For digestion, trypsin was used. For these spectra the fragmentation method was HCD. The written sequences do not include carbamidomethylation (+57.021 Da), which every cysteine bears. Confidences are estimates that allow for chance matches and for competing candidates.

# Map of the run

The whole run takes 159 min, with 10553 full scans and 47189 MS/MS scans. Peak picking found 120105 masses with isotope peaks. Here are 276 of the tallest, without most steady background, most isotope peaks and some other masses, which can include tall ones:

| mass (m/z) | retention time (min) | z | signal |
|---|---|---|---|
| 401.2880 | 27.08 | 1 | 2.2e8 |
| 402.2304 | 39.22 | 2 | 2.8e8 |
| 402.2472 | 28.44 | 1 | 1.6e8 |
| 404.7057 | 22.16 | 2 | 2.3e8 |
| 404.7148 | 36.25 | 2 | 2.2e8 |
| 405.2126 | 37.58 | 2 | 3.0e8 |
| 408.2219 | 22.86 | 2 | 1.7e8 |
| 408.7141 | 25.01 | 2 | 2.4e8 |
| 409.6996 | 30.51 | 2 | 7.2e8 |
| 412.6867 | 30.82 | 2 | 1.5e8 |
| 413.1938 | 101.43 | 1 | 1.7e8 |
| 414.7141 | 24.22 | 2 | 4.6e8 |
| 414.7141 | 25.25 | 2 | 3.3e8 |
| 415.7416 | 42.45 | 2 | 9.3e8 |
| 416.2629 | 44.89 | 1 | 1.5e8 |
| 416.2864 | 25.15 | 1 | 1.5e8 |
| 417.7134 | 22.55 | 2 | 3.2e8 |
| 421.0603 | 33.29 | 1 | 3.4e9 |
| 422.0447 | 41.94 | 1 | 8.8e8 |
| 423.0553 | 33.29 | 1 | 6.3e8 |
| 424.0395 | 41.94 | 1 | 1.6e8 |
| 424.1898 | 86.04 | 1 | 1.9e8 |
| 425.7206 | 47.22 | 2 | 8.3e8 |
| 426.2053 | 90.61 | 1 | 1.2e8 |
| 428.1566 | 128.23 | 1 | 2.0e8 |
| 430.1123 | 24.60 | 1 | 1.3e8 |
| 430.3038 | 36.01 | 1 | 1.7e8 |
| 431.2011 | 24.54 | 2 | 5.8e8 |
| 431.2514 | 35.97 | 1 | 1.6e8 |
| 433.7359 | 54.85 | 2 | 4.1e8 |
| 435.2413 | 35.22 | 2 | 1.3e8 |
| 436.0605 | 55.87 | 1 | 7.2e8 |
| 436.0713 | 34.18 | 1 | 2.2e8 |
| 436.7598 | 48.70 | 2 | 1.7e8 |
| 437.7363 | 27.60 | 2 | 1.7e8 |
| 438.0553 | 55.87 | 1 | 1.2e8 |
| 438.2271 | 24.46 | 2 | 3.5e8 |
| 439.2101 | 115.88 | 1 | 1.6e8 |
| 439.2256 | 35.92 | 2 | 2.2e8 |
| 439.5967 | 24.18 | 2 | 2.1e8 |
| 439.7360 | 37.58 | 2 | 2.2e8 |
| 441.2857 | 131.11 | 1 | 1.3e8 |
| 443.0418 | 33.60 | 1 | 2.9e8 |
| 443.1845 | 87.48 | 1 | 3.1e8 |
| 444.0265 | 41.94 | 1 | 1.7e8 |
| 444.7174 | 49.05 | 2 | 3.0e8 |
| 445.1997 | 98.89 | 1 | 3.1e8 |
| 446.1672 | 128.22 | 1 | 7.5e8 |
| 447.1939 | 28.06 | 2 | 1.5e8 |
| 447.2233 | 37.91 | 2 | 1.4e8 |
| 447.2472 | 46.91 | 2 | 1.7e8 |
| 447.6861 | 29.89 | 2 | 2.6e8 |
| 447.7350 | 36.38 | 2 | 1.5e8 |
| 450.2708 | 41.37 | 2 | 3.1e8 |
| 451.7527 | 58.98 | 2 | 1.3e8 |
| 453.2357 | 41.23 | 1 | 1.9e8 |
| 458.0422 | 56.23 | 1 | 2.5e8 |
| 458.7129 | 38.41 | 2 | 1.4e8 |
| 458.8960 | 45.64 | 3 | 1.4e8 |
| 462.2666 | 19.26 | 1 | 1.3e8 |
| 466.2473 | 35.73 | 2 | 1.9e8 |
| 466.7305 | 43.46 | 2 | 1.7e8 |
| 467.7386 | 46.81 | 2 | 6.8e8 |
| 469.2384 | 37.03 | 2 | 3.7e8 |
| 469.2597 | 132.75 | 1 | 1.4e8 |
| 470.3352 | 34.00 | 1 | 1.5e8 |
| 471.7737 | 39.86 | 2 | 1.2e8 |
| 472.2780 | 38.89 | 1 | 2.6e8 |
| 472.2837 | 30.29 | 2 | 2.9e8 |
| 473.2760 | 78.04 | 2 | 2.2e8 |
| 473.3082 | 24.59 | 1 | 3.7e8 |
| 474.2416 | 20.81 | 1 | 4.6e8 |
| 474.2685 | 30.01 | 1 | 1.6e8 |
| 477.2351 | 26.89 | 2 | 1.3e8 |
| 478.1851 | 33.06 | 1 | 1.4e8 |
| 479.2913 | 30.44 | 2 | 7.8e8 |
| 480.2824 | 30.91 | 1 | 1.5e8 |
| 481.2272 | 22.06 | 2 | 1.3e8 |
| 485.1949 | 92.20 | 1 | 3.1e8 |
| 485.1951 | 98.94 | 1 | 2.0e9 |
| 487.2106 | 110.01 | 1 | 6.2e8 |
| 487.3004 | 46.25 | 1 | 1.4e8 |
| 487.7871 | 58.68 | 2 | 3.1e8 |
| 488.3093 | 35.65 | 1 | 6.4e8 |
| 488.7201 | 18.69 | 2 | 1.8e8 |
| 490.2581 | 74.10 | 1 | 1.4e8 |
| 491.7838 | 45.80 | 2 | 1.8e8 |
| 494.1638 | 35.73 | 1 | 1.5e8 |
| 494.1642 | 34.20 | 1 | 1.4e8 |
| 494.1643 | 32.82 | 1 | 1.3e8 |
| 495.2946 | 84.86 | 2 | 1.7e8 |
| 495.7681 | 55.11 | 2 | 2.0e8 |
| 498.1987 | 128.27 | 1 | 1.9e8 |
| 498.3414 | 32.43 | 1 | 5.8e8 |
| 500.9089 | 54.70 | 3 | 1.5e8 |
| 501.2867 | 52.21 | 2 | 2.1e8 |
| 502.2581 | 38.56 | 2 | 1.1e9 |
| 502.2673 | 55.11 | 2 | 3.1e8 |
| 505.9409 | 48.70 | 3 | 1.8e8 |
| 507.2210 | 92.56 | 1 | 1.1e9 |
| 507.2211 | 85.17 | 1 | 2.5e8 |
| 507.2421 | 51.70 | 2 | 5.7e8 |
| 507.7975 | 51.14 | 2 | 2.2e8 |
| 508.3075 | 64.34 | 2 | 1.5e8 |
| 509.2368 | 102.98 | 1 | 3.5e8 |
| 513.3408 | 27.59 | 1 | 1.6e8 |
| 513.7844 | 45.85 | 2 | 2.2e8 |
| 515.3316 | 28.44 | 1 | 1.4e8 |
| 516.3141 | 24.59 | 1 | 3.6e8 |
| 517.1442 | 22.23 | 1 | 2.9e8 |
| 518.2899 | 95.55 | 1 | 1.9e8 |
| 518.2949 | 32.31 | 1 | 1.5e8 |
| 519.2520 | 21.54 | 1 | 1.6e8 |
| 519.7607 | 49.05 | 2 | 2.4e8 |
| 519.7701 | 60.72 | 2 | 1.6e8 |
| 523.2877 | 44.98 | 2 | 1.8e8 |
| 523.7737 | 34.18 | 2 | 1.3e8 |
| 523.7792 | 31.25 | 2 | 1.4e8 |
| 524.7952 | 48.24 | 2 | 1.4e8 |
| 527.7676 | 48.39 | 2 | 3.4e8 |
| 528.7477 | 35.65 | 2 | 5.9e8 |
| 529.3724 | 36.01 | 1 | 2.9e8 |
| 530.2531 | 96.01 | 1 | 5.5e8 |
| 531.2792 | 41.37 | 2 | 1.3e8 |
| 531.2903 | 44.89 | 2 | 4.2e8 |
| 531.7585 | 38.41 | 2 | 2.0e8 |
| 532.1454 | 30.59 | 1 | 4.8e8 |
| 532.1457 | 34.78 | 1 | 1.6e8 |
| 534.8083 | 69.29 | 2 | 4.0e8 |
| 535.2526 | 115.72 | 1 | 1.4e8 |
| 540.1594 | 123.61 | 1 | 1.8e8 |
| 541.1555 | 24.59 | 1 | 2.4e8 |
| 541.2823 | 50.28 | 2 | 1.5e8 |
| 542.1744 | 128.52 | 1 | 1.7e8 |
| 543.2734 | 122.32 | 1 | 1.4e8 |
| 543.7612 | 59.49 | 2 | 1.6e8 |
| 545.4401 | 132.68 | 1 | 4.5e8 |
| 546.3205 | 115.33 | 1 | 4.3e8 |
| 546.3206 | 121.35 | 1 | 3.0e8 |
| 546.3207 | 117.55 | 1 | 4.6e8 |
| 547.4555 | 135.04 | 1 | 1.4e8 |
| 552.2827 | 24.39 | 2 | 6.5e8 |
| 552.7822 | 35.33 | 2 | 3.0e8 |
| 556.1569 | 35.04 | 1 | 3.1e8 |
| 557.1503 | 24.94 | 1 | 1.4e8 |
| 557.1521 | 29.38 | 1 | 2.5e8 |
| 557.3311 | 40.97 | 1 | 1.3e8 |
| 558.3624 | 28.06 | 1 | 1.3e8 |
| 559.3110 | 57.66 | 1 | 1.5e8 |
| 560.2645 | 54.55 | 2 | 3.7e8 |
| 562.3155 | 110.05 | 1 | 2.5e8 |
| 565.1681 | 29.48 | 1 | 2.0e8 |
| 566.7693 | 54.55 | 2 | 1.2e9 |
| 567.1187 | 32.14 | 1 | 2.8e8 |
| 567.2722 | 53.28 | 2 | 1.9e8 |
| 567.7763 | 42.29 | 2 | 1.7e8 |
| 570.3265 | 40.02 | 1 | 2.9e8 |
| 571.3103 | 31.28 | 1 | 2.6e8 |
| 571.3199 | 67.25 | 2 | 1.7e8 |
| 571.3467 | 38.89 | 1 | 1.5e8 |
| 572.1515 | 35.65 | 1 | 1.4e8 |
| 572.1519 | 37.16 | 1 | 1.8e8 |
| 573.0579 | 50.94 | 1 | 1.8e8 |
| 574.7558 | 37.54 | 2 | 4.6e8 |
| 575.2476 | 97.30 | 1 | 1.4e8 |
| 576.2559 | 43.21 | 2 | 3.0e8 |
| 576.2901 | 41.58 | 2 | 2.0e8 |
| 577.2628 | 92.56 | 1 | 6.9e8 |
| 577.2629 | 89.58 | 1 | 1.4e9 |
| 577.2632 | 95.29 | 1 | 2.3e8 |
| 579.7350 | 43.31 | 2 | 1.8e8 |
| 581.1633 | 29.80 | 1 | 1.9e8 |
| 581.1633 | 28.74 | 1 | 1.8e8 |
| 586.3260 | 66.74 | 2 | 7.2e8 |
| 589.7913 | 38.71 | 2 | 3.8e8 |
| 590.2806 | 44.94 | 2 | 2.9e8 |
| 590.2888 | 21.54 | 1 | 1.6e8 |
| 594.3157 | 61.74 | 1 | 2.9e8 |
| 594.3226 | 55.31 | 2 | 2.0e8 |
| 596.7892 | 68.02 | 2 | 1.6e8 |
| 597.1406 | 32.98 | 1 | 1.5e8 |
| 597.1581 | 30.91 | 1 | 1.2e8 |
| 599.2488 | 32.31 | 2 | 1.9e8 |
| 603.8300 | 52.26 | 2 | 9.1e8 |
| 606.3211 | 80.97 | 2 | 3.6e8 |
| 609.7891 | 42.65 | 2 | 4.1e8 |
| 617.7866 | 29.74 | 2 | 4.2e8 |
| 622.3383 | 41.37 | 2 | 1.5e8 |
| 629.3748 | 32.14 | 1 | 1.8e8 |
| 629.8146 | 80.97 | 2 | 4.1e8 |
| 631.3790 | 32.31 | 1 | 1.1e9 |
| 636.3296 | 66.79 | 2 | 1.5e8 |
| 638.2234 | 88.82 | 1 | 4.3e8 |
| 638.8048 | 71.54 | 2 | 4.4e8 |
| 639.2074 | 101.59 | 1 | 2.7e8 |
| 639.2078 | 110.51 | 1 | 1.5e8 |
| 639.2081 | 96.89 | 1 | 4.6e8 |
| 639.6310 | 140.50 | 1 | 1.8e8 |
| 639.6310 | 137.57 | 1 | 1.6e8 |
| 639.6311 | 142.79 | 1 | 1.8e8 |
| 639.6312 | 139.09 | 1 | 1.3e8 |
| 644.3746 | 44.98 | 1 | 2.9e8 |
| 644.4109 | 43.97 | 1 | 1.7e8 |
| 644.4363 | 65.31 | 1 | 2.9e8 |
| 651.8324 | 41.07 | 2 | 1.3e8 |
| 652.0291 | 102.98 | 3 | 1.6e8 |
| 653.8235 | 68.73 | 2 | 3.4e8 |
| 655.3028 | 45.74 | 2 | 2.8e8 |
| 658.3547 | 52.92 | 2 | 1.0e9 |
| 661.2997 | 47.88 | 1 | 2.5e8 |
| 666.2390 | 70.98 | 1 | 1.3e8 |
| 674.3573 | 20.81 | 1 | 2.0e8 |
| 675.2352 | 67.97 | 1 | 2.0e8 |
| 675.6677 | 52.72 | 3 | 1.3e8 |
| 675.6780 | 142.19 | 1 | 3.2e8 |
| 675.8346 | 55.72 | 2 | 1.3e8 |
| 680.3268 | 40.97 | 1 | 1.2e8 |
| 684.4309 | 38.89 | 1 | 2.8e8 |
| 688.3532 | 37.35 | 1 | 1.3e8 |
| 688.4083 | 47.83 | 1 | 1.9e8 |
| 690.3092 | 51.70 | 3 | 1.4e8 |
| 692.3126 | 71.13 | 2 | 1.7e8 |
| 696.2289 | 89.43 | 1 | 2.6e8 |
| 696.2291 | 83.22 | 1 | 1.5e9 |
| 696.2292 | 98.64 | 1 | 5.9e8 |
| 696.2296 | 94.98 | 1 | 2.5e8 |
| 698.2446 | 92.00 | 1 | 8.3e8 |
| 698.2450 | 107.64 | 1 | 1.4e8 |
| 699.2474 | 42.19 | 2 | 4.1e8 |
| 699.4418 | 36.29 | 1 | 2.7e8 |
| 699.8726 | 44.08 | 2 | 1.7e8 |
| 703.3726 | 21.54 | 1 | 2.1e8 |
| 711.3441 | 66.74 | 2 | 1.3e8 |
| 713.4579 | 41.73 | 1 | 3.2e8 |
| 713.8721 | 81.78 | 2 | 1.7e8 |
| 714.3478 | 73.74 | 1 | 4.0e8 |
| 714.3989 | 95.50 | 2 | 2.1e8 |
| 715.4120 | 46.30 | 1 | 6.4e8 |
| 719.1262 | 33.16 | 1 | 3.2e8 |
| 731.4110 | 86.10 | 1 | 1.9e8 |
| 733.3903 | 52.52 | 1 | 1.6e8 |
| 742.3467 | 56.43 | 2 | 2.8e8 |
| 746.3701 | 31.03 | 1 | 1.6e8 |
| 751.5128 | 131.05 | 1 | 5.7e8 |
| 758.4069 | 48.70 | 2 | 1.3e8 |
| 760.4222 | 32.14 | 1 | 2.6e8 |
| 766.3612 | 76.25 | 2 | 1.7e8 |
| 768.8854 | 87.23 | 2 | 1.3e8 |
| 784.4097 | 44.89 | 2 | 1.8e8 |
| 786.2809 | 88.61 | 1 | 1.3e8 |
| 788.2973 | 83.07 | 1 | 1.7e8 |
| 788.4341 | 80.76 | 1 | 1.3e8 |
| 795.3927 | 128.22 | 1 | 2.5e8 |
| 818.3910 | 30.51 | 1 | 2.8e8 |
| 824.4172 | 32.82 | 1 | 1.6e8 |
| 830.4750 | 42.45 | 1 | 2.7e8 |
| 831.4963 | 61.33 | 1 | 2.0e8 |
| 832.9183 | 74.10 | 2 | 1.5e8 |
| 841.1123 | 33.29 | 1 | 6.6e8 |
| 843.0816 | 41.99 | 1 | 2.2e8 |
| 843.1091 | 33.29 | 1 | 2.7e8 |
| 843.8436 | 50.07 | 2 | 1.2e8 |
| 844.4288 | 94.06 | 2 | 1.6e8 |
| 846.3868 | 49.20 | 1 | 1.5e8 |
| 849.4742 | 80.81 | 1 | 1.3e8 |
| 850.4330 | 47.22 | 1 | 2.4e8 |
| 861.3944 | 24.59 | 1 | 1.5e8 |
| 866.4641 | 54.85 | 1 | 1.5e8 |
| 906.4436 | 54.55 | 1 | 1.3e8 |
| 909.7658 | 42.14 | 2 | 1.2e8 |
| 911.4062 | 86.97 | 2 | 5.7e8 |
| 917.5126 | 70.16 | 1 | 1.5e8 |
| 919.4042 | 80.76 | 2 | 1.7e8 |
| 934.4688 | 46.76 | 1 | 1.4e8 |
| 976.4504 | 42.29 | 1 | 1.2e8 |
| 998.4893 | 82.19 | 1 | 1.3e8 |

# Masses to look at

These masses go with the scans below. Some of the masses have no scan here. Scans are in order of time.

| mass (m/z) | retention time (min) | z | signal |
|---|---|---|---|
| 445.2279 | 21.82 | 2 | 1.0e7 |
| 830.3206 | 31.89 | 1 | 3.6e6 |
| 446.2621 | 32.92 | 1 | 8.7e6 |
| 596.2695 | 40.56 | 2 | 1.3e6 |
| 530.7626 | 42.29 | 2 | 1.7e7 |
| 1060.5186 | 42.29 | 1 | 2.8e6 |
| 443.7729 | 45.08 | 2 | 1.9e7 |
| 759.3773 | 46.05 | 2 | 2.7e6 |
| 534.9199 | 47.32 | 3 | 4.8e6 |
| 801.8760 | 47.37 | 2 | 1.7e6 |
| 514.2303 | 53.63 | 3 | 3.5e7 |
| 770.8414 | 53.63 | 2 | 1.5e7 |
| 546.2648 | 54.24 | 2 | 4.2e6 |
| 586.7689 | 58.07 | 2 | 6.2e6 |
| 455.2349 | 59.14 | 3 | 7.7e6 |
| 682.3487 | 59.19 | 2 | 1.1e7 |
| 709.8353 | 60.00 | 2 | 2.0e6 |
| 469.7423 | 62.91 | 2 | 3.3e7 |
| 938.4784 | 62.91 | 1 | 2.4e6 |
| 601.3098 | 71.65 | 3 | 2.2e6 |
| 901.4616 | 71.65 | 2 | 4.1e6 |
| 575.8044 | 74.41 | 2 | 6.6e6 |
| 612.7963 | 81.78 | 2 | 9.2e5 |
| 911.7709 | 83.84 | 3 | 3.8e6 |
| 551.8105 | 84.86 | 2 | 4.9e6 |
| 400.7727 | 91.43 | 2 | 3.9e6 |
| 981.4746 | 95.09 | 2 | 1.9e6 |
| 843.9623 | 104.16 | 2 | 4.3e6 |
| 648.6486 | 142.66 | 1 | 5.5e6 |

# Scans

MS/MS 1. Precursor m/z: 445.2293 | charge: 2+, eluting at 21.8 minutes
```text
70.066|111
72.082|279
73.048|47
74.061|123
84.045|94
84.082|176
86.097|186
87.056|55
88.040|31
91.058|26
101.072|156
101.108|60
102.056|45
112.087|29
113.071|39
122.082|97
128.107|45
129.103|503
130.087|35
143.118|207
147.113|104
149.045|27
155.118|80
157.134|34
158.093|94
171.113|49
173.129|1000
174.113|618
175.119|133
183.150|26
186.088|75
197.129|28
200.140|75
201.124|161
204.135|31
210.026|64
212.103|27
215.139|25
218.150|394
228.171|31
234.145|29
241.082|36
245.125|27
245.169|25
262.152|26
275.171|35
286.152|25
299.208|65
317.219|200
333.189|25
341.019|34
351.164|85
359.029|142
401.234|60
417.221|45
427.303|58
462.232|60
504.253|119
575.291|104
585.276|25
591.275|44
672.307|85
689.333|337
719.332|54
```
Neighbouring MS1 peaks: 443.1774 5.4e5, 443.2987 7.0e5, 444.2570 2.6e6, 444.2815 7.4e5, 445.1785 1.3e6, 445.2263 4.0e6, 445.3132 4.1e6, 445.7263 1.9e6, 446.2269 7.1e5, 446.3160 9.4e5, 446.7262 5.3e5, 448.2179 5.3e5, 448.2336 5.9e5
Best match: TVNASNAGR
Confidence: confident, 99%
Lower-ranked matches: none
Fragment annotation: imm(V) 72.082; a1 74.061; imm(N) 87.056; imm(R-NH3) 112.087; y1-NH3 158.093; a2 173.129; y1 175.119; b2 201.124; y3-NH3 286.152; y4 417.221; y5 504.253; y6 575.291; y7-NH3 672.307; y7 689.333

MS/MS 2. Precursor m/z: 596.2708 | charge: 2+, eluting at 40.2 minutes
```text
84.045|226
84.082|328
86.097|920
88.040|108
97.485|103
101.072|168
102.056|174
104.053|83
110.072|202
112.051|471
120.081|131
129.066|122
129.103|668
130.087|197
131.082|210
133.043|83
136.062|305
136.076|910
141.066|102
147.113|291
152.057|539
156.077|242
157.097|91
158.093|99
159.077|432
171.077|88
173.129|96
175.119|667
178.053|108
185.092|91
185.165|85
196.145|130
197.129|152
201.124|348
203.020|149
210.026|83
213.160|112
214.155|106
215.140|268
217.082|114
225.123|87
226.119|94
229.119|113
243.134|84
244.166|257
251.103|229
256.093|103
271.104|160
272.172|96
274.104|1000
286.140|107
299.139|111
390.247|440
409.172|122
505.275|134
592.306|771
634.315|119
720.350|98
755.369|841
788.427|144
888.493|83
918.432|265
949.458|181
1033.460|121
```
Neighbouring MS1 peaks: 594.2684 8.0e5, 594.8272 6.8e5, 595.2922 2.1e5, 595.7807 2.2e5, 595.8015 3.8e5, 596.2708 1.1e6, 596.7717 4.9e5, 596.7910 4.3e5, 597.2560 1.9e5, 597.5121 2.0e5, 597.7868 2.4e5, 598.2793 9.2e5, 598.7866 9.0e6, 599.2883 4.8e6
Best match: TGDYYSDSKR
Confidence: confident, 99%
Lower-ranked matches: none
Fragment annotation: imm(K-NH3) 84.082; imm(D) 88.040; a2 131.082; imm(Y) 136.076; b2-H2O 141.066; y1-NH3 158.093; b2 159.077; y1 175.119; b3-H2O 256.093; b3 274.104; y3 390.247; y4 505.275; y5 592.306; y6 755.369; y7 918.432; y8 1033.460

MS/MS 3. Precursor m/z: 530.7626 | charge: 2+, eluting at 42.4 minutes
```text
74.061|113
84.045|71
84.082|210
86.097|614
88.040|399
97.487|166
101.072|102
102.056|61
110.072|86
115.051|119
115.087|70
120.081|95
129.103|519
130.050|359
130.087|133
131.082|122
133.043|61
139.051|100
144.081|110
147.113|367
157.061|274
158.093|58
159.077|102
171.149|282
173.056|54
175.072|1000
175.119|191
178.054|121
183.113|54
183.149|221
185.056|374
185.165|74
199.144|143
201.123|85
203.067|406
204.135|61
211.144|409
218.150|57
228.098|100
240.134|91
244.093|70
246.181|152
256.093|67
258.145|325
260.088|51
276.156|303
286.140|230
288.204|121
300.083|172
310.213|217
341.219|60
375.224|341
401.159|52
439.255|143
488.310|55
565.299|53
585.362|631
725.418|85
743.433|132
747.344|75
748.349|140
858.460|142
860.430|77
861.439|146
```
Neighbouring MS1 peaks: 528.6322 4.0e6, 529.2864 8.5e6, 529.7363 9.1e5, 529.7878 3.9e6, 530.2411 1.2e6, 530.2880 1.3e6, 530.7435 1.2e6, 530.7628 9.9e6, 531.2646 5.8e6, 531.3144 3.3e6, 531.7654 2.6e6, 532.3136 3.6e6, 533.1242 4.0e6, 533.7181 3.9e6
Best match: DSDGTPLVEK
Confidence: confident, 99%
Lower-ranked matches: none
Fragment annotation: imm(T) 74.061; imm(E-H2O) 84.045; imm(K-NH3) 84.082; imm(L/I) 86.097; a1 88.040; imm(E) 102.056; y1-H2O 129.103; y1-NH3 130.087; internal GT-CO 131.082; y1 147.113; internal GT 159.077; internal DG 173.056; a2 175.072; internal PL-CO 183.149; b2-H2O 185.056; b2 203.067; internal PL 211.144; y2-H2O 258.145; internal SDG 260.088; y2 276.156; b3-H2O 300.083; internal PLV 310.213; y3 375.224; internal PLVE 439.255; y4 488.310; y5 585.362; y7-H2O 725.418; y7 743.433; y8 858.460

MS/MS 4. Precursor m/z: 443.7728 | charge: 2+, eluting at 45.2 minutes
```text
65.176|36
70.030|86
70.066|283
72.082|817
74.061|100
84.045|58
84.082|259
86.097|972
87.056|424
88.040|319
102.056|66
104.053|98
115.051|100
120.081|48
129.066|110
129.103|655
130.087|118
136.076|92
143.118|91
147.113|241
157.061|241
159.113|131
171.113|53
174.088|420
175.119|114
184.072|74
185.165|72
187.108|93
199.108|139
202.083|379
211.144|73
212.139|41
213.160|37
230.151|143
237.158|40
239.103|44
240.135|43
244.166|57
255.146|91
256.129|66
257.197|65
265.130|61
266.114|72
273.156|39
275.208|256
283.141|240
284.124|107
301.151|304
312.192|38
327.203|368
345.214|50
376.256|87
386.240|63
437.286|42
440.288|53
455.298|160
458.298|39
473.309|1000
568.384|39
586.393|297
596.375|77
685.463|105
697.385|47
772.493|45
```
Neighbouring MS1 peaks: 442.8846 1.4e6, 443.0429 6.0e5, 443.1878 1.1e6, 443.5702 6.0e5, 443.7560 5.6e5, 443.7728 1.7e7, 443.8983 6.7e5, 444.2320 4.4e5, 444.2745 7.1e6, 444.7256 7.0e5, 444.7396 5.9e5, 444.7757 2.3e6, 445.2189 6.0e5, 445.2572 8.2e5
Best match: NSVIPTKK
Confidence: confident, 99%
Lower-ranked matches: none
Fragment annotation: imm(P) 70.066; imm(V) 72.082; imm(T) 74.061; imm(K-NH3) 84.082; imm(L/I) 86.097; a1 87.056; y1-H2O 129.103; y1-NH3 130.087; y1 147.113; internal SV-CO 159.113; internal PT-CO 171.113; a2 174.088; b2-H2O 184.072; internal VI-CO 185.165; internal SV 187.108; internal PT 199.108; b2 202.083; internal IP 211.144; internal TK-H2O 212.139; internal VI 213.160; internal TK 230.151; y4++ 237.158; y2-H2O 257.197; a3 273.156; y2 275.208; b3-H2O 283.141; b3-NH3 284.124; b3 301.151; internal IPT 312.192; internal PTK 327.203; y3 376.256; internal IPTK 440.288; y4-H2O 455.298; y4 473.309; y5-H2O 568.384; y5 586.393; y6 685.463; y7 772.493

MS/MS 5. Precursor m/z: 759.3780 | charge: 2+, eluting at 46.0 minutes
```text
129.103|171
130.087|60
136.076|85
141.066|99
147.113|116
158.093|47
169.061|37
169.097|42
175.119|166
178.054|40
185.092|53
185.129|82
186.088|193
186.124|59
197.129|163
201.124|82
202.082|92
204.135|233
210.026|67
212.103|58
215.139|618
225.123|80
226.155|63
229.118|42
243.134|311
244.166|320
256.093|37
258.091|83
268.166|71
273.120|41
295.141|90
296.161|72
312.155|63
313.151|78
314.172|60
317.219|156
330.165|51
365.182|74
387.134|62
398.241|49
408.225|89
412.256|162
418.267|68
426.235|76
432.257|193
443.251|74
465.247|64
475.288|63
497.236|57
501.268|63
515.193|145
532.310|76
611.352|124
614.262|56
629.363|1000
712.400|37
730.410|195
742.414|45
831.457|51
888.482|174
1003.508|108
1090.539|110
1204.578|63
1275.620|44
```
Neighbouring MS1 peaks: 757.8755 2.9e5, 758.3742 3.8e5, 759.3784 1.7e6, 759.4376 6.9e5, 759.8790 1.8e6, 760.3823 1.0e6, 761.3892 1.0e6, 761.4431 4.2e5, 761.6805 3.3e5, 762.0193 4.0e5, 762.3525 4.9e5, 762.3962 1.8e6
Best match: ELANSDGTTPGGTLGK
Confidence: confident, 99%
Lower-ranked matches: none
Fragment annotation: y1-H2O 129.103; y1-NH3 130.087; y1 147.113; internal AN-CO 158.093; internal LA 185.129; internal AN 186.088; y2-H2O 186.124; internal NS 202.082; y2 204.135; internal PGG 212.103; a2 215.139; b2-H2O 225.123; b2 243.134; internal ANS 273.120; b3-H2O 296.161; internal TPGG 313.151; b3 314.172; y3 317.219; y4 418.267; internal PGGTL 426.235; y5 475.288; b5-H2O 497.236; y6 532.310; y7-H2O 611.352; y7 629.363; y8-H2O 712.400; y8 730.410; y9 831.457; y10 888.482; y11 1003.508; y12 1090.539; y13 1204.578; y14 1275.620

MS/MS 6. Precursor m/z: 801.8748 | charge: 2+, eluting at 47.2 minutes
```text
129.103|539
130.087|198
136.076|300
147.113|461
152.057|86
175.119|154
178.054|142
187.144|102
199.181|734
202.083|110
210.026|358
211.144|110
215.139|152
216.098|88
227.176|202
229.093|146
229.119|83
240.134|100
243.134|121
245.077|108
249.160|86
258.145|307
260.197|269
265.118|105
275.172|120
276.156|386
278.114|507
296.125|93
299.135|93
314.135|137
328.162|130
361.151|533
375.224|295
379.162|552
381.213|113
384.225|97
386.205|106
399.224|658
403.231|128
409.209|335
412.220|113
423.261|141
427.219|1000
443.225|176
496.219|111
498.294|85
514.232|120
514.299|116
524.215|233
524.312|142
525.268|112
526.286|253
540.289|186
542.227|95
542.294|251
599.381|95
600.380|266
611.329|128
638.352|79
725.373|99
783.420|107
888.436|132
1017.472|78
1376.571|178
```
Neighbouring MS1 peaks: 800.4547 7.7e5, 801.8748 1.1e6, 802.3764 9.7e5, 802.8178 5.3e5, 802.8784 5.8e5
Best match: LIEDDEYNAHQGAK
Confidence: confident, 99%
Lower-ranked matches: none
Fragment annotation: y1-H2O 129.103; y1-NH3 130.087; imm(Y) 136.076; y1 147.113; a2 199.181; b2 227.176; y3-NH3 258.145; y3 275.172; y4-NH3 386.205; y4 403.231; y5 540.289; y6 611.329; y7 725.373; y8 888.436; y9 1017.472; y12 1376.571

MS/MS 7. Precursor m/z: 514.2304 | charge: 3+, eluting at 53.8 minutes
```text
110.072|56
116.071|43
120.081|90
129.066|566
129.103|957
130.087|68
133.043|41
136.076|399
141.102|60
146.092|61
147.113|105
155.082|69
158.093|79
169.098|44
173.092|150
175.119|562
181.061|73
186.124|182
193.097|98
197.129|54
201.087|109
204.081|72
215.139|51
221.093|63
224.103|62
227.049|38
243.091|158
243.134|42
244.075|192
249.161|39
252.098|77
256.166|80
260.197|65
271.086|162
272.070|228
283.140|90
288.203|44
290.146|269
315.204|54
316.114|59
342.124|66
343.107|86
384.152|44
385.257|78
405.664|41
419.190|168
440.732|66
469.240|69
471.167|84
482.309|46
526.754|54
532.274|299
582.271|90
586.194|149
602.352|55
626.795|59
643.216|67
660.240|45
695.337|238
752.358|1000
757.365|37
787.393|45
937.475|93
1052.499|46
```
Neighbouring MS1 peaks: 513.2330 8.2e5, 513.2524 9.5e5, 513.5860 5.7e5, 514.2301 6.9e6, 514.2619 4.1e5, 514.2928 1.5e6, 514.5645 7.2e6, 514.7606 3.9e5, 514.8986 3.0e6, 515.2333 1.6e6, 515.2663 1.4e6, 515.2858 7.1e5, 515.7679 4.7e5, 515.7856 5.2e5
Best match: QCAEDGKGYLEDR
Confidence: confident, 99%
Lower-ranked matches: none
Fragment annotation: imm(C(cam)) 133.043; imm(Y) 136.076; y1-NH3 158.093; internal AE-CO 173.092; y1 175.119; internal GK 186.124; internal GY-CO 193.097; internal AE 201.087; internal LE-CO 215.139; internal GY 221.093; internal LE 243.134; b2-H2O 271.086; b2-NH3 272.070; y2 290.146; internal AED 316.114; b3-H2O 342.124; b3-NH3 343.107; y3 419.190; y7++ 440.732; y8++ 469.240; b4-H2O 471.167; y9++ 526.754; y4 532.274; y10-H2O++ 582.271; b5-H2O 586.194; y11++ 626.795; b6-H2O 643.216; y5 695.337; y6 752.358; y8 937.475; y9 1052.499

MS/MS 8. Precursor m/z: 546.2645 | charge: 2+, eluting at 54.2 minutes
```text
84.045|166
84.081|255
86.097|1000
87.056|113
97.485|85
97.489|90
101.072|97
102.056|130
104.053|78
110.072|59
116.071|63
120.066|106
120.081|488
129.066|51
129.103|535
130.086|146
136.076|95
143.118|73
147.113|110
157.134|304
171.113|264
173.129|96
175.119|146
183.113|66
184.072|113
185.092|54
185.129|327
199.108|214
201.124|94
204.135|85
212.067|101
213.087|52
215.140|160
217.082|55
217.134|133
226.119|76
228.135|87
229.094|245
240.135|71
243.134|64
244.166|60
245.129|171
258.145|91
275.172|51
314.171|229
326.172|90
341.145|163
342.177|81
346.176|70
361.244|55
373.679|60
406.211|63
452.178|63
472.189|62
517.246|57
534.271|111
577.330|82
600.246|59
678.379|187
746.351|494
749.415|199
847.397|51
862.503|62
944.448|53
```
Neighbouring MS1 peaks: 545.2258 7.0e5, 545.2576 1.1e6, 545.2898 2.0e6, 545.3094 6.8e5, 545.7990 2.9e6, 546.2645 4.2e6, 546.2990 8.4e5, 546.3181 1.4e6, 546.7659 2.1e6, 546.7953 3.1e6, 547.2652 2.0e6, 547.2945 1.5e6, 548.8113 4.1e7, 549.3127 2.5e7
Best match: FPTPDQMQK
Confidence: confident, 99%
Lower-ranked matches: none
Fragment annotation: imm(Q-NH3) 84.045; imm(K-NH3) 84.081; imm(Q) 101.072; imm(M) 104.053; imm(F) 120.081; y1-H2O 129.103; y1-NH3 130.086; y1 147.113; a2 217.134; b2 245.129; y2-NH3 258.145; y2 275.172; internal PDQ 341.145; b3 346.176; y6++ 373.679; y3 406.211; internal PDQM 472.189; y4-NH3 517.246; y4 534.271; internal PDQMQ 600.246; y6 746.351; y7 847.397; y8 944.448

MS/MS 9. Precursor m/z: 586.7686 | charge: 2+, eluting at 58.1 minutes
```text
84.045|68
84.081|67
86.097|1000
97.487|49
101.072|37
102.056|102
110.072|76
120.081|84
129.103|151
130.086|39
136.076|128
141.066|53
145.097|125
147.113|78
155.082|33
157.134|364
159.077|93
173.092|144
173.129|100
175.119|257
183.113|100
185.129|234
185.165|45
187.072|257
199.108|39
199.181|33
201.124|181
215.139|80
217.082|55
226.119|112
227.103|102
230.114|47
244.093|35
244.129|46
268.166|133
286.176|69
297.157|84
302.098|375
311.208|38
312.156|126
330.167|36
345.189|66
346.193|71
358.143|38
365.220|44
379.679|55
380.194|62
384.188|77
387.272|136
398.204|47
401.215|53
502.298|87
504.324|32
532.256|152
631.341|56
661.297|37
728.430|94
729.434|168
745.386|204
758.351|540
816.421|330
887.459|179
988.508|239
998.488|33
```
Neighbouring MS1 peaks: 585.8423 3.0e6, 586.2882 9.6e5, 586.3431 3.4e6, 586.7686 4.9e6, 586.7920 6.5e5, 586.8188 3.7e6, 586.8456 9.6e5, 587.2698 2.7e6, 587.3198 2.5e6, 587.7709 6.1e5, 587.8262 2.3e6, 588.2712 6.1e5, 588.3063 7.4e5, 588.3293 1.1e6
Best match: GEDIPEMPER
Confidence: confident, 99%
Lower-ranked matches: none
Fragment annotation: imm(E-H2O) 84.045; imm(L/I) 86.097; imm(E) 102.056; a2 159.077; y1 175.119; b2 187.072; b3 302.098; internal PEM 358.143; y6++ 379.679; y3-NH3 384.188; y3 401.215; y4 532.256; y5 661.297; y6 758.351

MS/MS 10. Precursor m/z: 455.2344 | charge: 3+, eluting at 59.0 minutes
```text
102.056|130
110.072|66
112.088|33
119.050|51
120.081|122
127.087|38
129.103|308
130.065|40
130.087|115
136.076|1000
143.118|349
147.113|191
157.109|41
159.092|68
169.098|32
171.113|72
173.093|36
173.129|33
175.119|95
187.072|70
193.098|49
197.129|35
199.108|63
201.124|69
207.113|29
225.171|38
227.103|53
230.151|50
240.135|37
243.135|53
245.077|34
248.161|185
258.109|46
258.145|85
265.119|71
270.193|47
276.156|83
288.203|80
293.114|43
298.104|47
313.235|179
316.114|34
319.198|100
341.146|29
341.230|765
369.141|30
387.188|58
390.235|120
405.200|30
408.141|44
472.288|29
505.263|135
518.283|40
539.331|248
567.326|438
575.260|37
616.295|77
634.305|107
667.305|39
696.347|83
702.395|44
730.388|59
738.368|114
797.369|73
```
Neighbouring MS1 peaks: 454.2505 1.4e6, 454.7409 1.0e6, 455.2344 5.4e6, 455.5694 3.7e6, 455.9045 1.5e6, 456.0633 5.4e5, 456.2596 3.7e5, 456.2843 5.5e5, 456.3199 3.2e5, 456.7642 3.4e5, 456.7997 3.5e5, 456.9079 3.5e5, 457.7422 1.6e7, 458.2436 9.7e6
Best match: RLAPEYEDAATK
Confidence: confident, 99%
Lower-ranked matches: none
Fragment annotation: imm(E) 102.056; imm(R-NH3) 112.088; b2-NH3++ 127.087; y1-H2O 129.103; y1-NH3 130.087; imm(Y) 136.076; y1 147.113; internal AP 169.098; internal AT 173.093; internal DA 187.072; internal PE-CO 199.108; internal PE 227.103; y2-H2O 230.151; internal ED 245.077; y2 248.161; internal DAA 258.109; internal EY-CO 265.119; b2 270.193; internal EY 293.114; internal EDA-H2O 298.104; a3 313.235; internal EDA 316.114; y3 319.198; b3 341.230; y4 390.235; internal YED 408.141; y5 505.263; a5 539.331; b5 567.326; y6-H2O 616.295; y6 634.305; a6 702.395; b6 730.388; y7 797.369

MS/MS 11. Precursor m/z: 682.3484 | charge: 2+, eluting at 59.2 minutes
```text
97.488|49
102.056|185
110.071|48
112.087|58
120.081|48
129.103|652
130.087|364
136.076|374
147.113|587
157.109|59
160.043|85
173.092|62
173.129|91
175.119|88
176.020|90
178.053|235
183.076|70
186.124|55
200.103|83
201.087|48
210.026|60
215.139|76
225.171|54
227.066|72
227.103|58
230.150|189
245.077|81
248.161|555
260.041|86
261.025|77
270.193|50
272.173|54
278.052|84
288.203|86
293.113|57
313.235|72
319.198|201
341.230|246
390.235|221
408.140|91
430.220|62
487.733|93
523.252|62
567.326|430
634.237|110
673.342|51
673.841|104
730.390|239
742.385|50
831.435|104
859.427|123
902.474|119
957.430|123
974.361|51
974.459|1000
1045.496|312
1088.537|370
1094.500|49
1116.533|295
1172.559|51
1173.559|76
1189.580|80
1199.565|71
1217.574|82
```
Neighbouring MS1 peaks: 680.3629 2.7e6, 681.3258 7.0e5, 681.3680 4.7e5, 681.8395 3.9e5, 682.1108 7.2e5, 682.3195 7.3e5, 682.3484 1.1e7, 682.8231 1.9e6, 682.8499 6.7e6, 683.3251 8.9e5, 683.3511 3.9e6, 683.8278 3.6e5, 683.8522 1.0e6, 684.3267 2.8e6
The same neutral mass as scan 10, at another charge and at about the same time. Recurring here: that scan's b2, b3, b5, b6, y1, y2, y3 and y4.
Best match: RLAPEYEDAATK
Confidence: confident, 99%
Lower-ranked matches: none
Fragment annotation: imm(E) 102.056; imm(R-NH3) 112.087; y1-H2O 129.103; y1-NH3 130.087; imm(Y) 136.076; y1 147.113; internal AT 173.092; internal ED-H2O 227.066; internal PE 227.103; y2-H2O 230.150; internal ED 245.077; y2 248.161; b2 270.193; internal EY 293.113; a3 313.235; y3 319.198; b3 341.230; y4 390.235; internal YED 408.140; b7++ 430.220; b8++ 487.733; b9++ 523.252; b5 567.326; internal PEYED 634.237; prec-H2O++ 673.342; b6 730.390; a7 831.435; b7 859.427; b8-NH3 957.430; b8 974.459; b9 1045.496; a10 1088.537; y10 1094.500; b10 1116.533; y11-H2O 1189.580; b11-H2O 1199.565; b11 1217.574

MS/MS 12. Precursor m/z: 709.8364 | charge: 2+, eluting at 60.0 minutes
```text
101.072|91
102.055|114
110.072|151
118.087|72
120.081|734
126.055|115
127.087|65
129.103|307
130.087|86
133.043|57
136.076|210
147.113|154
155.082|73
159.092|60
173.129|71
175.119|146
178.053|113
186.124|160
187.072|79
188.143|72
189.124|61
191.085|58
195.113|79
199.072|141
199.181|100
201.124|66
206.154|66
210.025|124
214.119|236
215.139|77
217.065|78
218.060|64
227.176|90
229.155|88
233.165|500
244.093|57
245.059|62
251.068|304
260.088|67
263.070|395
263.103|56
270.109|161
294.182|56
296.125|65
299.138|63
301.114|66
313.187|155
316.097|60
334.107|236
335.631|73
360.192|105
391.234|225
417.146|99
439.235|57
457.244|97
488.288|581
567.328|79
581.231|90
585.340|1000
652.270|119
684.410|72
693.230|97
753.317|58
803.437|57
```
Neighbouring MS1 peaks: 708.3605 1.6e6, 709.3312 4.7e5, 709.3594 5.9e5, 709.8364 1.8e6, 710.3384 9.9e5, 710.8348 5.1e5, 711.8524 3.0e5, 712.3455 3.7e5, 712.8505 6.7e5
Best match: M[Oxidation]DATANDVPPPFK
Confidence: confident, 99%
Lower-ranked matches: none
Fragment annotation: imm(F) 120.081; y1-H2O 129.103; y1-NH3 130.087; y1 147.113; internal DA 187.072; internal PP 195.113; b2-CH4SO 199.072; b2-H2O 245.059; b2 263.070; b3-CH4SO 270.109; y2 294.182; internal AND 301.114; b3-H2O 316.097; b3 334.107; y3 391.234; b4-H2O 417.146; internal PPPF 439.235; y8++ 457.244; y4 488.288; y5 585.340; y6 684.410

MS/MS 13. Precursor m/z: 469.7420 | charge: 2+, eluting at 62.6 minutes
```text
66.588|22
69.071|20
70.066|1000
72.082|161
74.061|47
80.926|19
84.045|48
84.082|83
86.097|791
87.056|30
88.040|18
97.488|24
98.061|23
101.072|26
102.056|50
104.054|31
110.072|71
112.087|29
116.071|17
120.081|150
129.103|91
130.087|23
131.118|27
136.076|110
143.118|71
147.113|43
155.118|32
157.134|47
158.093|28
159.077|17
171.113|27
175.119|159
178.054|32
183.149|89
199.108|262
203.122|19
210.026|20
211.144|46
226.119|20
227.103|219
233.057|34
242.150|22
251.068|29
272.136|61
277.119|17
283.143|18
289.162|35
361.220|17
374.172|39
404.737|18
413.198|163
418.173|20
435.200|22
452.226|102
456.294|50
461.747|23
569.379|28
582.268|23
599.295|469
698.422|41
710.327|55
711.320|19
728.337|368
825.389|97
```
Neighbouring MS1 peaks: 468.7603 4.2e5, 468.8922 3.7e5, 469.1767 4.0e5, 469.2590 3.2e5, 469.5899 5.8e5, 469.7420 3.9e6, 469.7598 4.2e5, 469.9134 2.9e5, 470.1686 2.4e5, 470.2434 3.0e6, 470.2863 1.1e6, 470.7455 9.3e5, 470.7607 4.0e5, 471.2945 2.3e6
Best match: LPEFYNR
Confidence: confident, 99%
Lower-ranked matches: none
Fragment annotation: imm(P) 70.066; imm(E-H2O) 84.045; imm(L/I) 86.097; imm(N) 87.056; imm(E) 102.056; imm(R-NH3) 112.087; imm(F) 120.081; imm(Y) 136.076; y1-NH3 158.093; y1 175.119; a2 183.149; internal PE-CO 199.108; b2 211.144; internal PE 227.103; y2-NH3 272.136; internal EF 277.119; y2 289.162; internal PEF 374.172; y6++ 413.198; y3-NH3 435.200; y3 452.226; y4-NH3 582.268; y4 599.295; y5-H2O 710.327; y5 728.337; y6 825.389

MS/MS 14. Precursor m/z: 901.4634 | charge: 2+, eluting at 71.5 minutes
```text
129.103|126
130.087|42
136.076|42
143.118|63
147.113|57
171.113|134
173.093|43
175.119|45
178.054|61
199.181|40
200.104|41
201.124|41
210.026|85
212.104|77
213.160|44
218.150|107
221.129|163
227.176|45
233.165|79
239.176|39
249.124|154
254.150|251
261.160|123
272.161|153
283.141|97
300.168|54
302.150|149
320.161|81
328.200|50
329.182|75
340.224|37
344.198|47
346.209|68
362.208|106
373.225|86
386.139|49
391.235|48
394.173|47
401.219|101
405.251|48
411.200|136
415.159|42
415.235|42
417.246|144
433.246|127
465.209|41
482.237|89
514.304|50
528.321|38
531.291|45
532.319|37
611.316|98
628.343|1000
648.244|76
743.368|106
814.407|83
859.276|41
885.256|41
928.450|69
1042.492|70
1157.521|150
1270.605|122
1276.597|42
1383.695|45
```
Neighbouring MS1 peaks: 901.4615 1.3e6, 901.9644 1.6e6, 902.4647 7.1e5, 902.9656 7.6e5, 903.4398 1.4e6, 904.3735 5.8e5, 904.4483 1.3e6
Best match: VATFLLDNNAN[Deamidated]PNAQAK
Confidence: confident, 99%
Lower-ranked matches: none
Fragment annotation: y1-H2O 129.103; y1-NH3 130.087; a2 143.118; y1 147.113; b2 171.113; internal AT 173.093; internal LL-CO 199.181; internal AQ 200.104; y2-NH3 201.124; internal PN 212.104; y2 218.150; internal TF-CO 221.129; internal LL 227.176; internal FL-CO 233.165; internal TF 249.124; b3-H2O 254.150; internal FL 261.160; b3 272.161; internal PNA 283.141; internal ATF-H2O 302.150; internal ATF 320.161; y3-H2O 328.200; y3-NH3 329.182; internal TFL-H2O 344.198; y3 346.209; internal TFL 362.208; b4-H2O 401.219; internal PNAQ 411.200; internal DNNA 415.159; y4 417.246; internal ATFL 433.246; internal PNAQA 482.237; b5-H2O 514.304; y5 531.291; b5 532.319; y6-NH3 611.316; y6 628.343; y7 743.368; y8 814.407; y9 928.450; y10 1042.492; y11 1157.521; y12 1270.605; y13 1383.695

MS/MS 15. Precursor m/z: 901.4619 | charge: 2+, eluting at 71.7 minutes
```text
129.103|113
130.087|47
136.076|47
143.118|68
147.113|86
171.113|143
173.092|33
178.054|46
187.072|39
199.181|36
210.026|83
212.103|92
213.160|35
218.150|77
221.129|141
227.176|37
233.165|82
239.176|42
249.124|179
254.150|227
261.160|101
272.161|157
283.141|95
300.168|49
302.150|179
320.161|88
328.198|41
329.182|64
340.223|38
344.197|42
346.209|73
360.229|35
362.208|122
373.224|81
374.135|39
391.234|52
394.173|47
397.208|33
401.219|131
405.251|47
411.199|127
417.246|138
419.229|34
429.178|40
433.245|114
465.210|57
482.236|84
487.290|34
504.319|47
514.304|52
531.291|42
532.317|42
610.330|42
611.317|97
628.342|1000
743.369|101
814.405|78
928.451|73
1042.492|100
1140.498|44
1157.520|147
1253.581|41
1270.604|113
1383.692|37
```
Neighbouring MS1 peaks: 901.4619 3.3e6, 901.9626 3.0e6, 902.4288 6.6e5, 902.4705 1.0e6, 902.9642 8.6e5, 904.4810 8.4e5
The same precursor as scan 14 and at about the same time. The peaks in common include scan 14's y6, y7, y8, y9, y10, y11, y12 and y13.
Best match: VATFLLDNNAN[Deamidated]PNAQAK
Confidence: confident, 99%
Lower-ranked matches: none
Fragment annotation: y1-H2O 129.103; y1-NH3 130.087; a2 143.118; y1 147.113; b2 171.113; internal AT 173.092; internal AN[Deamidated] 187.072; internal LL-CO 199.181; internal PN 212.103; y2 218.150; internal TF-CO 221.129; internal LL 227.176; internal FL-CO 233.165; internal TF 249.124; b3-H2O 254.150; internal FL 261.160; b3 272.161; internal PNA 283.141; internal ATF-H2O 302.150; internal ATF 320.161; y3-H2O 328.198; y3-NH3 329.182; internal TFL-H2O 344.197; y3 346.209; internal TFL 362.208; a4 391.234; b4-H2O 401.219; internal PNAQ 411.199; y4 417.246; b4 419.229; internal ATFL 433.245; internal PNAQA 482.236; a5 504.319; b5-H2O 514.304; y5 531.291; b5 532.317; y6-NH3 611.317; y6 628.342; y7 743.369; y8 814.405; y9 928.451; y10 1042.492; y11-NH3 1140.498; y11 1157.520; y12-NH3 1253.581; y12 1270.604; y13 1383.692

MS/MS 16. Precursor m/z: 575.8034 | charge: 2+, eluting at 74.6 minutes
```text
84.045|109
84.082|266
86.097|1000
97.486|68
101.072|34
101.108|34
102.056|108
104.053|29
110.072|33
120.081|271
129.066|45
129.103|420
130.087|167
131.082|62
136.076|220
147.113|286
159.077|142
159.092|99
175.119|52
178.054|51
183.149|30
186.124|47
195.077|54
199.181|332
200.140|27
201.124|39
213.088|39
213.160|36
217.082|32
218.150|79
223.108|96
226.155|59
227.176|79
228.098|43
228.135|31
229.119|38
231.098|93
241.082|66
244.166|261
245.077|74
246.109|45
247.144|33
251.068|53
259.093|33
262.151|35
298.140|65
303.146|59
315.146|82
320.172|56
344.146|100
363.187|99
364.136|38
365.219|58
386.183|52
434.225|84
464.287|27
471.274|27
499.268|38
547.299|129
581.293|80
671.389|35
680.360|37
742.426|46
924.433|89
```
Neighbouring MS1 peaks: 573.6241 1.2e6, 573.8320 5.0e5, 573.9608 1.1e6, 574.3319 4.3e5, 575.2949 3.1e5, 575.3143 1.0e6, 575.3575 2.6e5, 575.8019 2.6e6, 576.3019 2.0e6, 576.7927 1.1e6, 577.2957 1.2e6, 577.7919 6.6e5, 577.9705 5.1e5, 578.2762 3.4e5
Best match: LLDEVFASEK
Confidence: confident, 98%
Lower-ranked matches: none
Fragment annotation: imm(E-H2O) 84.045; imm(K-NH3) 84.082; imm(L/I) 86.097; imm(K) 101.108; imm(E) 102.056; imm(F) 120.081; y1-H2O 129.103; y1-NH3 130.087; y1 147.113; a2 199.181; b2 227.176; internal DEV 344.146; y3 363.187; y4 434.225; y5 581.293; y6 680.360; y8 924.433

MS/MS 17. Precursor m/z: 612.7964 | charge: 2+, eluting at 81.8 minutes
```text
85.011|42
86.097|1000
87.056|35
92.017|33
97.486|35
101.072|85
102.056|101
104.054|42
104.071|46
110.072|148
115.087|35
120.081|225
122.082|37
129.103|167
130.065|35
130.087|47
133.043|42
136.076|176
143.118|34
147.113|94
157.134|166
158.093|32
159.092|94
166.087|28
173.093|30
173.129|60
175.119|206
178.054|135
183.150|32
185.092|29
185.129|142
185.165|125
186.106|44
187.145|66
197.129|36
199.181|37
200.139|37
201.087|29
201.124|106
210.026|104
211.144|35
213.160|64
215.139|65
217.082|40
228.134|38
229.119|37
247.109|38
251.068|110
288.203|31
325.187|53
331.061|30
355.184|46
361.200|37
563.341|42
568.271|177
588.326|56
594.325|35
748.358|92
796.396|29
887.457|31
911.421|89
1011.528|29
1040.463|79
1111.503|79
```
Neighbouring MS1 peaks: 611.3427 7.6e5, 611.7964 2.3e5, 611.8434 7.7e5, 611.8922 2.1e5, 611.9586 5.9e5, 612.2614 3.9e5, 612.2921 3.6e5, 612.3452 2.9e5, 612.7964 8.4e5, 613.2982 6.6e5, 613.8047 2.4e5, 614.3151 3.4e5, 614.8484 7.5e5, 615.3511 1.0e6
Best match: IAEYCNLWR
Confidence: confident, 99%
Lower-ranked matches: none
Fragment annotation: imm(L/I) 86.097; imm(N) 87.056; imm(E) 102.056; imm(C(cam)) 133.043; imm(Y) 136.076; a2 157.134; y1-NH3 158.093; imm(W) 159.092; internal AE-CO 173.093; y1 175.119; b2 185.129; internal NL-CO 200.139; internal AE 201.087; internal NL 228.134; y2 361.200; y4 588.326; y5 748.358; y6 911.421; y7 1040.463; y8 1111.503

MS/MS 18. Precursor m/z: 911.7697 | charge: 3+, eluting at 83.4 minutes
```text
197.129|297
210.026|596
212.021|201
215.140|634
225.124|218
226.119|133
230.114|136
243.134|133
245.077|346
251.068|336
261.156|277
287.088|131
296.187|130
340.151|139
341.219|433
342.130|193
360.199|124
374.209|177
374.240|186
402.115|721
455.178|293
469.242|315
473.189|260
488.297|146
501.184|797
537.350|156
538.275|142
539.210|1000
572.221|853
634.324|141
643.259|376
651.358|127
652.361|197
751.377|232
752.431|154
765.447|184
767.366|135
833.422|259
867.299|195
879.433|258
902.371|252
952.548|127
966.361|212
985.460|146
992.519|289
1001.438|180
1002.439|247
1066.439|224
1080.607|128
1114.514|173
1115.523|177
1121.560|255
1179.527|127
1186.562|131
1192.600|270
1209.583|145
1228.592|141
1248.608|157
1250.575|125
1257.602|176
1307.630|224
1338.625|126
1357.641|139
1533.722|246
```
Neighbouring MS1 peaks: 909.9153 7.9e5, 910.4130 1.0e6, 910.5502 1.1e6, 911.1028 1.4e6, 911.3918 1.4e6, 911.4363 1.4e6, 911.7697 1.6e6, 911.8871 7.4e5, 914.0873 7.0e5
Best match: ELDDLNERLEEQGGATQAQMELNK picked at isotope +2
Confidence: probable, 85%
Lower-ranked matches: something else (unlikely, 15%)
Fragment annotation: a2 215.140; b2-H2O 225.124; internal GAT 230.114; b2 243.134; y2 261.156; b3-H2O 340.151; y3 374.240; b4-H2O 455.178; b4 473.189; y5 634.324; y7 833.422; b8 985.460; b21++ 1179.527; b10-H2O 1209.583; b11-H2O 1338.625

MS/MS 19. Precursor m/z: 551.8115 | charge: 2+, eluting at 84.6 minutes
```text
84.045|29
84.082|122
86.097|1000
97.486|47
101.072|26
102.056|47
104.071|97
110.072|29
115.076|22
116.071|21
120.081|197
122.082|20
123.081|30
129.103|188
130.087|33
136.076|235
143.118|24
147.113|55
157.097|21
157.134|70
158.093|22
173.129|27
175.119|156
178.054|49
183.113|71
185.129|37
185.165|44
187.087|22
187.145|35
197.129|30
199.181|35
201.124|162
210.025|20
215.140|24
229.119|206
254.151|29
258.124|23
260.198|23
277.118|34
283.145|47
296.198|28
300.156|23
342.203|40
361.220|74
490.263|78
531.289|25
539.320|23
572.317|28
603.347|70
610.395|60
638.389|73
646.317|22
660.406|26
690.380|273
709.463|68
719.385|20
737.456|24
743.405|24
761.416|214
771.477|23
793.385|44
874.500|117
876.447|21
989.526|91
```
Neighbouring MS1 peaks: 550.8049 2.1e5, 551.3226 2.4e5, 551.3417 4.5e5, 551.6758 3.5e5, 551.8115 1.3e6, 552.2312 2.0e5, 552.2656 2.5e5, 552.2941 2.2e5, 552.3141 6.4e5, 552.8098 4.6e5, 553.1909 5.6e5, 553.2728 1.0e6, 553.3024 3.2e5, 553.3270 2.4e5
Best match: IDLASLESVR
Confidence: confident, 99%
Lower-ranked matches: none
Fragment annotation: imm(E-H2O) 84.045; imm(L/I) 86.097; imm(E) 102.056; internal LA-CO 157.134; y1-NH3 158.093; y1 175.119; internal LA 185.129; a2 201.124; b2 229.119; internal DLA 300.156; b3 342.203; y3 361.220; y4 490.263; y5 603.347; y6 690.380; y7-H2O 743.405; y7 761.416; y8 874.500; y9 989.526

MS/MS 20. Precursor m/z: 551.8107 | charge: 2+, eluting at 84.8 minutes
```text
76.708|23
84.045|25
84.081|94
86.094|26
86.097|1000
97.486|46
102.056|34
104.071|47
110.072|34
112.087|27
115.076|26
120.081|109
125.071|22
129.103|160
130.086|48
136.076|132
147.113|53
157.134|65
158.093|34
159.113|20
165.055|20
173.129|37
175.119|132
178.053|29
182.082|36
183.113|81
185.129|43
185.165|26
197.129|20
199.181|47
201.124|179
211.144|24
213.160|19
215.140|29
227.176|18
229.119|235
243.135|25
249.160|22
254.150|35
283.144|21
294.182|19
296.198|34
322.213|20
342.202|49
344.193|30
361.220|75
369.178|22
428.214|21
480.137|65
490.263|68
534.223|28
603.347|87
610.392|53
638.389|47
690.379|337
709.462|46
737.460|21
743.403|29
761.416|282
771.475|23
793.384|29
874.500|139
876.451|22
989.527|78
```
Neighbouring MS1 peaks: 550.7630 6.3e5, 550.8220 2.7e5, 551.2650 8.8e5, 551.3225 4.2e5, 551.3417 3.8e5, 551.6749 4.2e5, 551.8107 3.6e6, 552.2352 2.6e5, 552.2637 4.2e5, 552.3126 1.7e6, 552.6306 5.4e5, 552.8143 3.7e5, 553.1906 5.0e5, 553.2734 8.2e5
The same precursor as scan 19 and at about the same time. The peaks in common include scan 19's y1, y3, y4, y5, y6, y7, y8 and y9.
Best match: IDLASLESVR
Confidence: confident, 99%
Lower-ranked matches: none
Fragment annotation: imm(E-H2O) 84.045; imm(L/I) 86.097; imm(E) 102.056; imm(R-NH3) 112.087; internal LA-CO 157.134; y1-NH3 158.093; y1 175.119; internal LA 185.129; a2 201.124; internal LE-CO 215.140; b2 229.119; internal LE 243.135; b3 342.202; y3-NH3 344.193; y3 361.220; y4 490.263; y5 603.347; y6 690.379; y7-H2O 743.403; y7 761.416; y8 874.500; y9 989.527

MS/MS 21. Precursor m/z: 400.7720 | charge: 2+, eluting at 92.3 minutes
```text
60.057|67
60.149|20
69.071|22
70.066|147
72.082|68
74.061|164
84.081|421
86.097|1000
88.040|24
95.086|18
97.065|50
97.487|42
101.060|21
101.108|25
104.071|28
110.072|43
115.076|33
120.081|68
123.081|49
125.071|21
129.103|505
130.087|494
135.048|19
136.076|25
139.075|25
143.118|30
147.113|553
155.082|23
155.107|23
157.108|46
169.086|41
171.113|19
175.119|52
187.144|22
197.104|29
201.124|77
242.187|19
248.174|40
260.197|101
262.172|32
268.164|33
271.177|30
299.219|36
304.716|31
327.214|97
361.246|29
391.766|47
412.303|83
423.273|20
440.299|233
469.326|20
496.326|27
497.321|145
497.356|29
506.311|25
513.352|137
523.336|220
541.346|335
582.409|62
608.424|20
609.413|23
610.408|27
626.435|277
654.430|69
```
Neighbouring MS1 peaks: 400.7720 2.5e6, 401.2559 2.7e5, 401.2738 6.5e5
Best match: RGILTLK
Confidence: possible, 60%
Lower-ranked matches: something else (possible, 40%)
Fragment annotation: imm(T) 74.061; imm(K-NH3) 84.081; imm(L/I) 86.097; imm(K) 101.108; y1-H2O 129.103; y1-NH3 130.087; internal GI-CO 143.118; y1 147.113; internal GI 171.113; b2-NH3 197.104; y2-H2O 242.187; y2 260.197; b5-H2O++ 262.172; b5++ 271.177; a3 299.219; b3 327.214; y3 361.246; prec-H2O++ 391.766; a4 412.303; b4-NH3 423.273; b4 440.299; a5 513.352; b5-H2O 523.336; b5 541.346; a6 626.435; b6 654.430

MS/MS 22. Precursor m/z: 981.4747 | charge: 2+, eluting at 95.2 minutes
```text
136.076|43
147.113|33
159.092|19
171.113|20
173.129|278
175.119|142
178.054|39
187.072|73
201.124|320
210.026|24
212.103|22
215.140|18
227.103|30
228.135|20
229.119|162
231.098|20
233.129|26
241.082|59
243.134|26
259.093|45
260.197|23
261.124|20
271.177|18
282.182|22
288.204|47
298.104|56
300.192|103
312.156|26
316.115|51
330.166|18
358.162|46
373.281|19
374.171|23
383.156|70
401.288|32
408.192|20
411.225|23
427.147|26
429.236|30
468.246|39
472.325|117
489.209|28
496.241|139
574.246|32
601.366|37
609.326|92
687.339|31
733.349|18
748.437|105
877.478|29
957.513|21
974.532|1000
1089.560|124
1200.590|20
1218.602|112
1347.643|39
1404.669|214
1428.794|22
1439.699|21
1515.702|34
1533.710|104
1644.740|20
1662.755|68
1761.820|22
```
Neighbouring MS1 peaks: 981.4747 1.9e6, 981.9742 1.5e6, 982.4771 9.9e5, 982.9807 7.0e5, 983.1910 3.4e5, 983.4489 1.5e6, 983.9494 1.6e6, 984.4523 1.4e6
Best match: SIVEEGEEDPEFEAILR
Confidence: confident, 99%
Lower-ranked matches: none
Fragment annotation: a2 173.129; y1 175.119; internal EG 187.072; b2 201.124; internal PE 227.103; internal VE 229.119; internal EE-CO 231.098; internal EE-H2O 241.082; internal EE 259.093; y2-NH3 271.177; b3-H2O 282.182; y2 288.204; internal EEG-H2O 298.104; b3 300.192; internal EEG 316.115; internal VEE 358.162; internal PEF 374.171; y3 401.288; b4-H2O 411.225; b4 429.236; y4 472.325; y5 601.366; internal PEFEAI 687.339; y6 748.437; y7 877.478; y8-NH3 957.513; y8 974.532; y9 1089.560; y10-H2O 1200.590; y10 1218.602; y11 1347.643; y12 1404.669; y13-H2O 1515.702; y13 1533.710; y14-H2O 1644.740; y14 1662.755; y15 1761.820

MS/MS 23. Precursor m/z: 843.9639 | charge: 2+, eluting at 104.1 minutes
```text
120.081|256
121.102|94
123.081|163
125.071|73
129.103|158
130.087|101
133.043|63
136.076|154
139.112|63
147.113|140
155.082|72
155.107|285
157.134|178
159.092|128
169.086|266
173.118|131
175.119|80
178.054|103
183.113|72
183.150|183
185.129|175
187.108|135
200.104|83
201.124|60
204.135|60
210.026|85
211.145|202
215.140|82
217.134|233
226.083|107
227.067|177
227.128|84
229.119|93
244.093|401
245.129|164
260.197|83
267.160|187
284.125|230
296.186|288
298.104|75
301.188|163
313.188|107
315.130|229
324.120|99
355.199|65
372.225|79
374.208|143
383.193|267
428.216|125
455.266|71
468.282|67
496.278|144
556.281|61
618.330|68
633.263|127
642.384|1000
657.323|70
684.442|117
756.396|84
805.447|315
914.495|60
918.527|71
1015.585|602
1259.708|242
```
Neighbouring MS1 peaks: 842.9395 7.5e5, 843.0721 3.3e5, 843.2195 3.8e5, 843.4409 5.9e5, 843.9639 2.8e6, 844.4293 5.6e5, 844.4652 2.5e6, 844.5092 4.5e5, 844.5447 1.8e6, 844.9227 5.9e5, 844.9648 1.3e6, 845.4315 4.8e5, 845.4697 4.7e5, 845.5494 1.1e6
Best match: LAQDPFPLYPGEVLK
Confidence: confident, 99%
Lower-ranked matches: none
Fragment annotation: imm(F) 120.081; y1-H2O 129.103; y1-NH3 130.087; imm(Y) 136.076; y1 147.113; a2 157.134; b2 185.129; y2 260.197; internal PGE 284.125; b3 313.188; internal AQD 315.130; internal PLY 374.208; internal PGEV 383.193; b4 428.216; internal PFPL 455.266; internal PGEVL 496.278; internal PFPLY 618.330; y6 642.384; internal PLYPGE 657.323; y7 805.447; y8 918.527; y9 1015.585; y11 1259.708

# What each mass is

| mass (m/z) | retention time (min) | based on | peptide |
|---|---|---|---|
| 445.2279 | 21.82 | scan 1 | TVNASNAGR |
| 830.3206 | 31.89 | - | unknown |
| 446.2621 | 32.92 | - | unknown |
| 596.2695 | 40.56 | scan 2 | TGDYYSDSKR |
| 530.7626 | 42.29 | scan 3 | DSDGTPLVEK |
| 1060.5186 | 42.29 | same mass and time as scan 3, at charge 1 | DSDGTPLVEK |
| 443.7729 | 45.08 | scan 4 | NSVIPTKK |
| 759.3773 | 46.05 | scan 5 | ELANSDGTTPGGTLGK |
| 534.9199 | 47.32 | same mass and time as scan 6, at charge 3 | LIEDDEYNAHQGAK |
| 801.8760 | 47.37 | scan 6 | LIEDDEYNAHQGAK |
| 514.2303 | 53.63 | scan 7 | QCAEDGKGYLEDR |
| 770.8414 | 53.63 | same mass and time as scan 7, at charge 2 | QCAEDGKGYLEDR |
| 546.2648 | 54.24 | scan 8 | FPTPDQMQK |
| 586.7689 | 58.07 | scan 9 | GEDIPEMPER |
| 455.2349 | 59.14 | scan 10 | RLAPEYEDAATK |
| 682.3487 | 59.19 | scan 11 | RLAPEYEDAATK |
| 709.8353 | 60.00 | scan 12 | M[Oxidation]DATANDVPPPFK |
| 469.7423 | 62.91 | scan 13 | LPEFYNR |
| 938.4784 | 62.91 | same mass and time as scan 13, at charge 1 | LPEFYNR |
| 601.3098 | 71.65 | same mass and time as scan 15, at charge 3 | VATFLLDNNAN[Deamidated]PNAQAK |
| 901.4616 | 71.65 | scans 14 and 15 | VATFLLDNNAN[Deamidated]PNAQAK |
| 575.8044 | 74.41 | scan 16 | LLDEVFASEK |
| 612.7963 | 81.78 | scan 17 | IAEYCNLWR |
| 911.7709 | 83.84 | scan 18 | ELDDLNERLEEQGGATQAQMELNK picked at isotope +2 |
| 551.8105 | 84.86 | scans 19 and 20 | IDLASLESVR |
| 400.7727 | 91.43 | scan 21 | RGILTLK (uncertain) |
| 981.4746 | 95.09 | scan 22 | SIVEEGEEDPEFEAILR |
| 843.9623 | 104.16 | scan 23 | LAQDPFPLYPGEVLK |
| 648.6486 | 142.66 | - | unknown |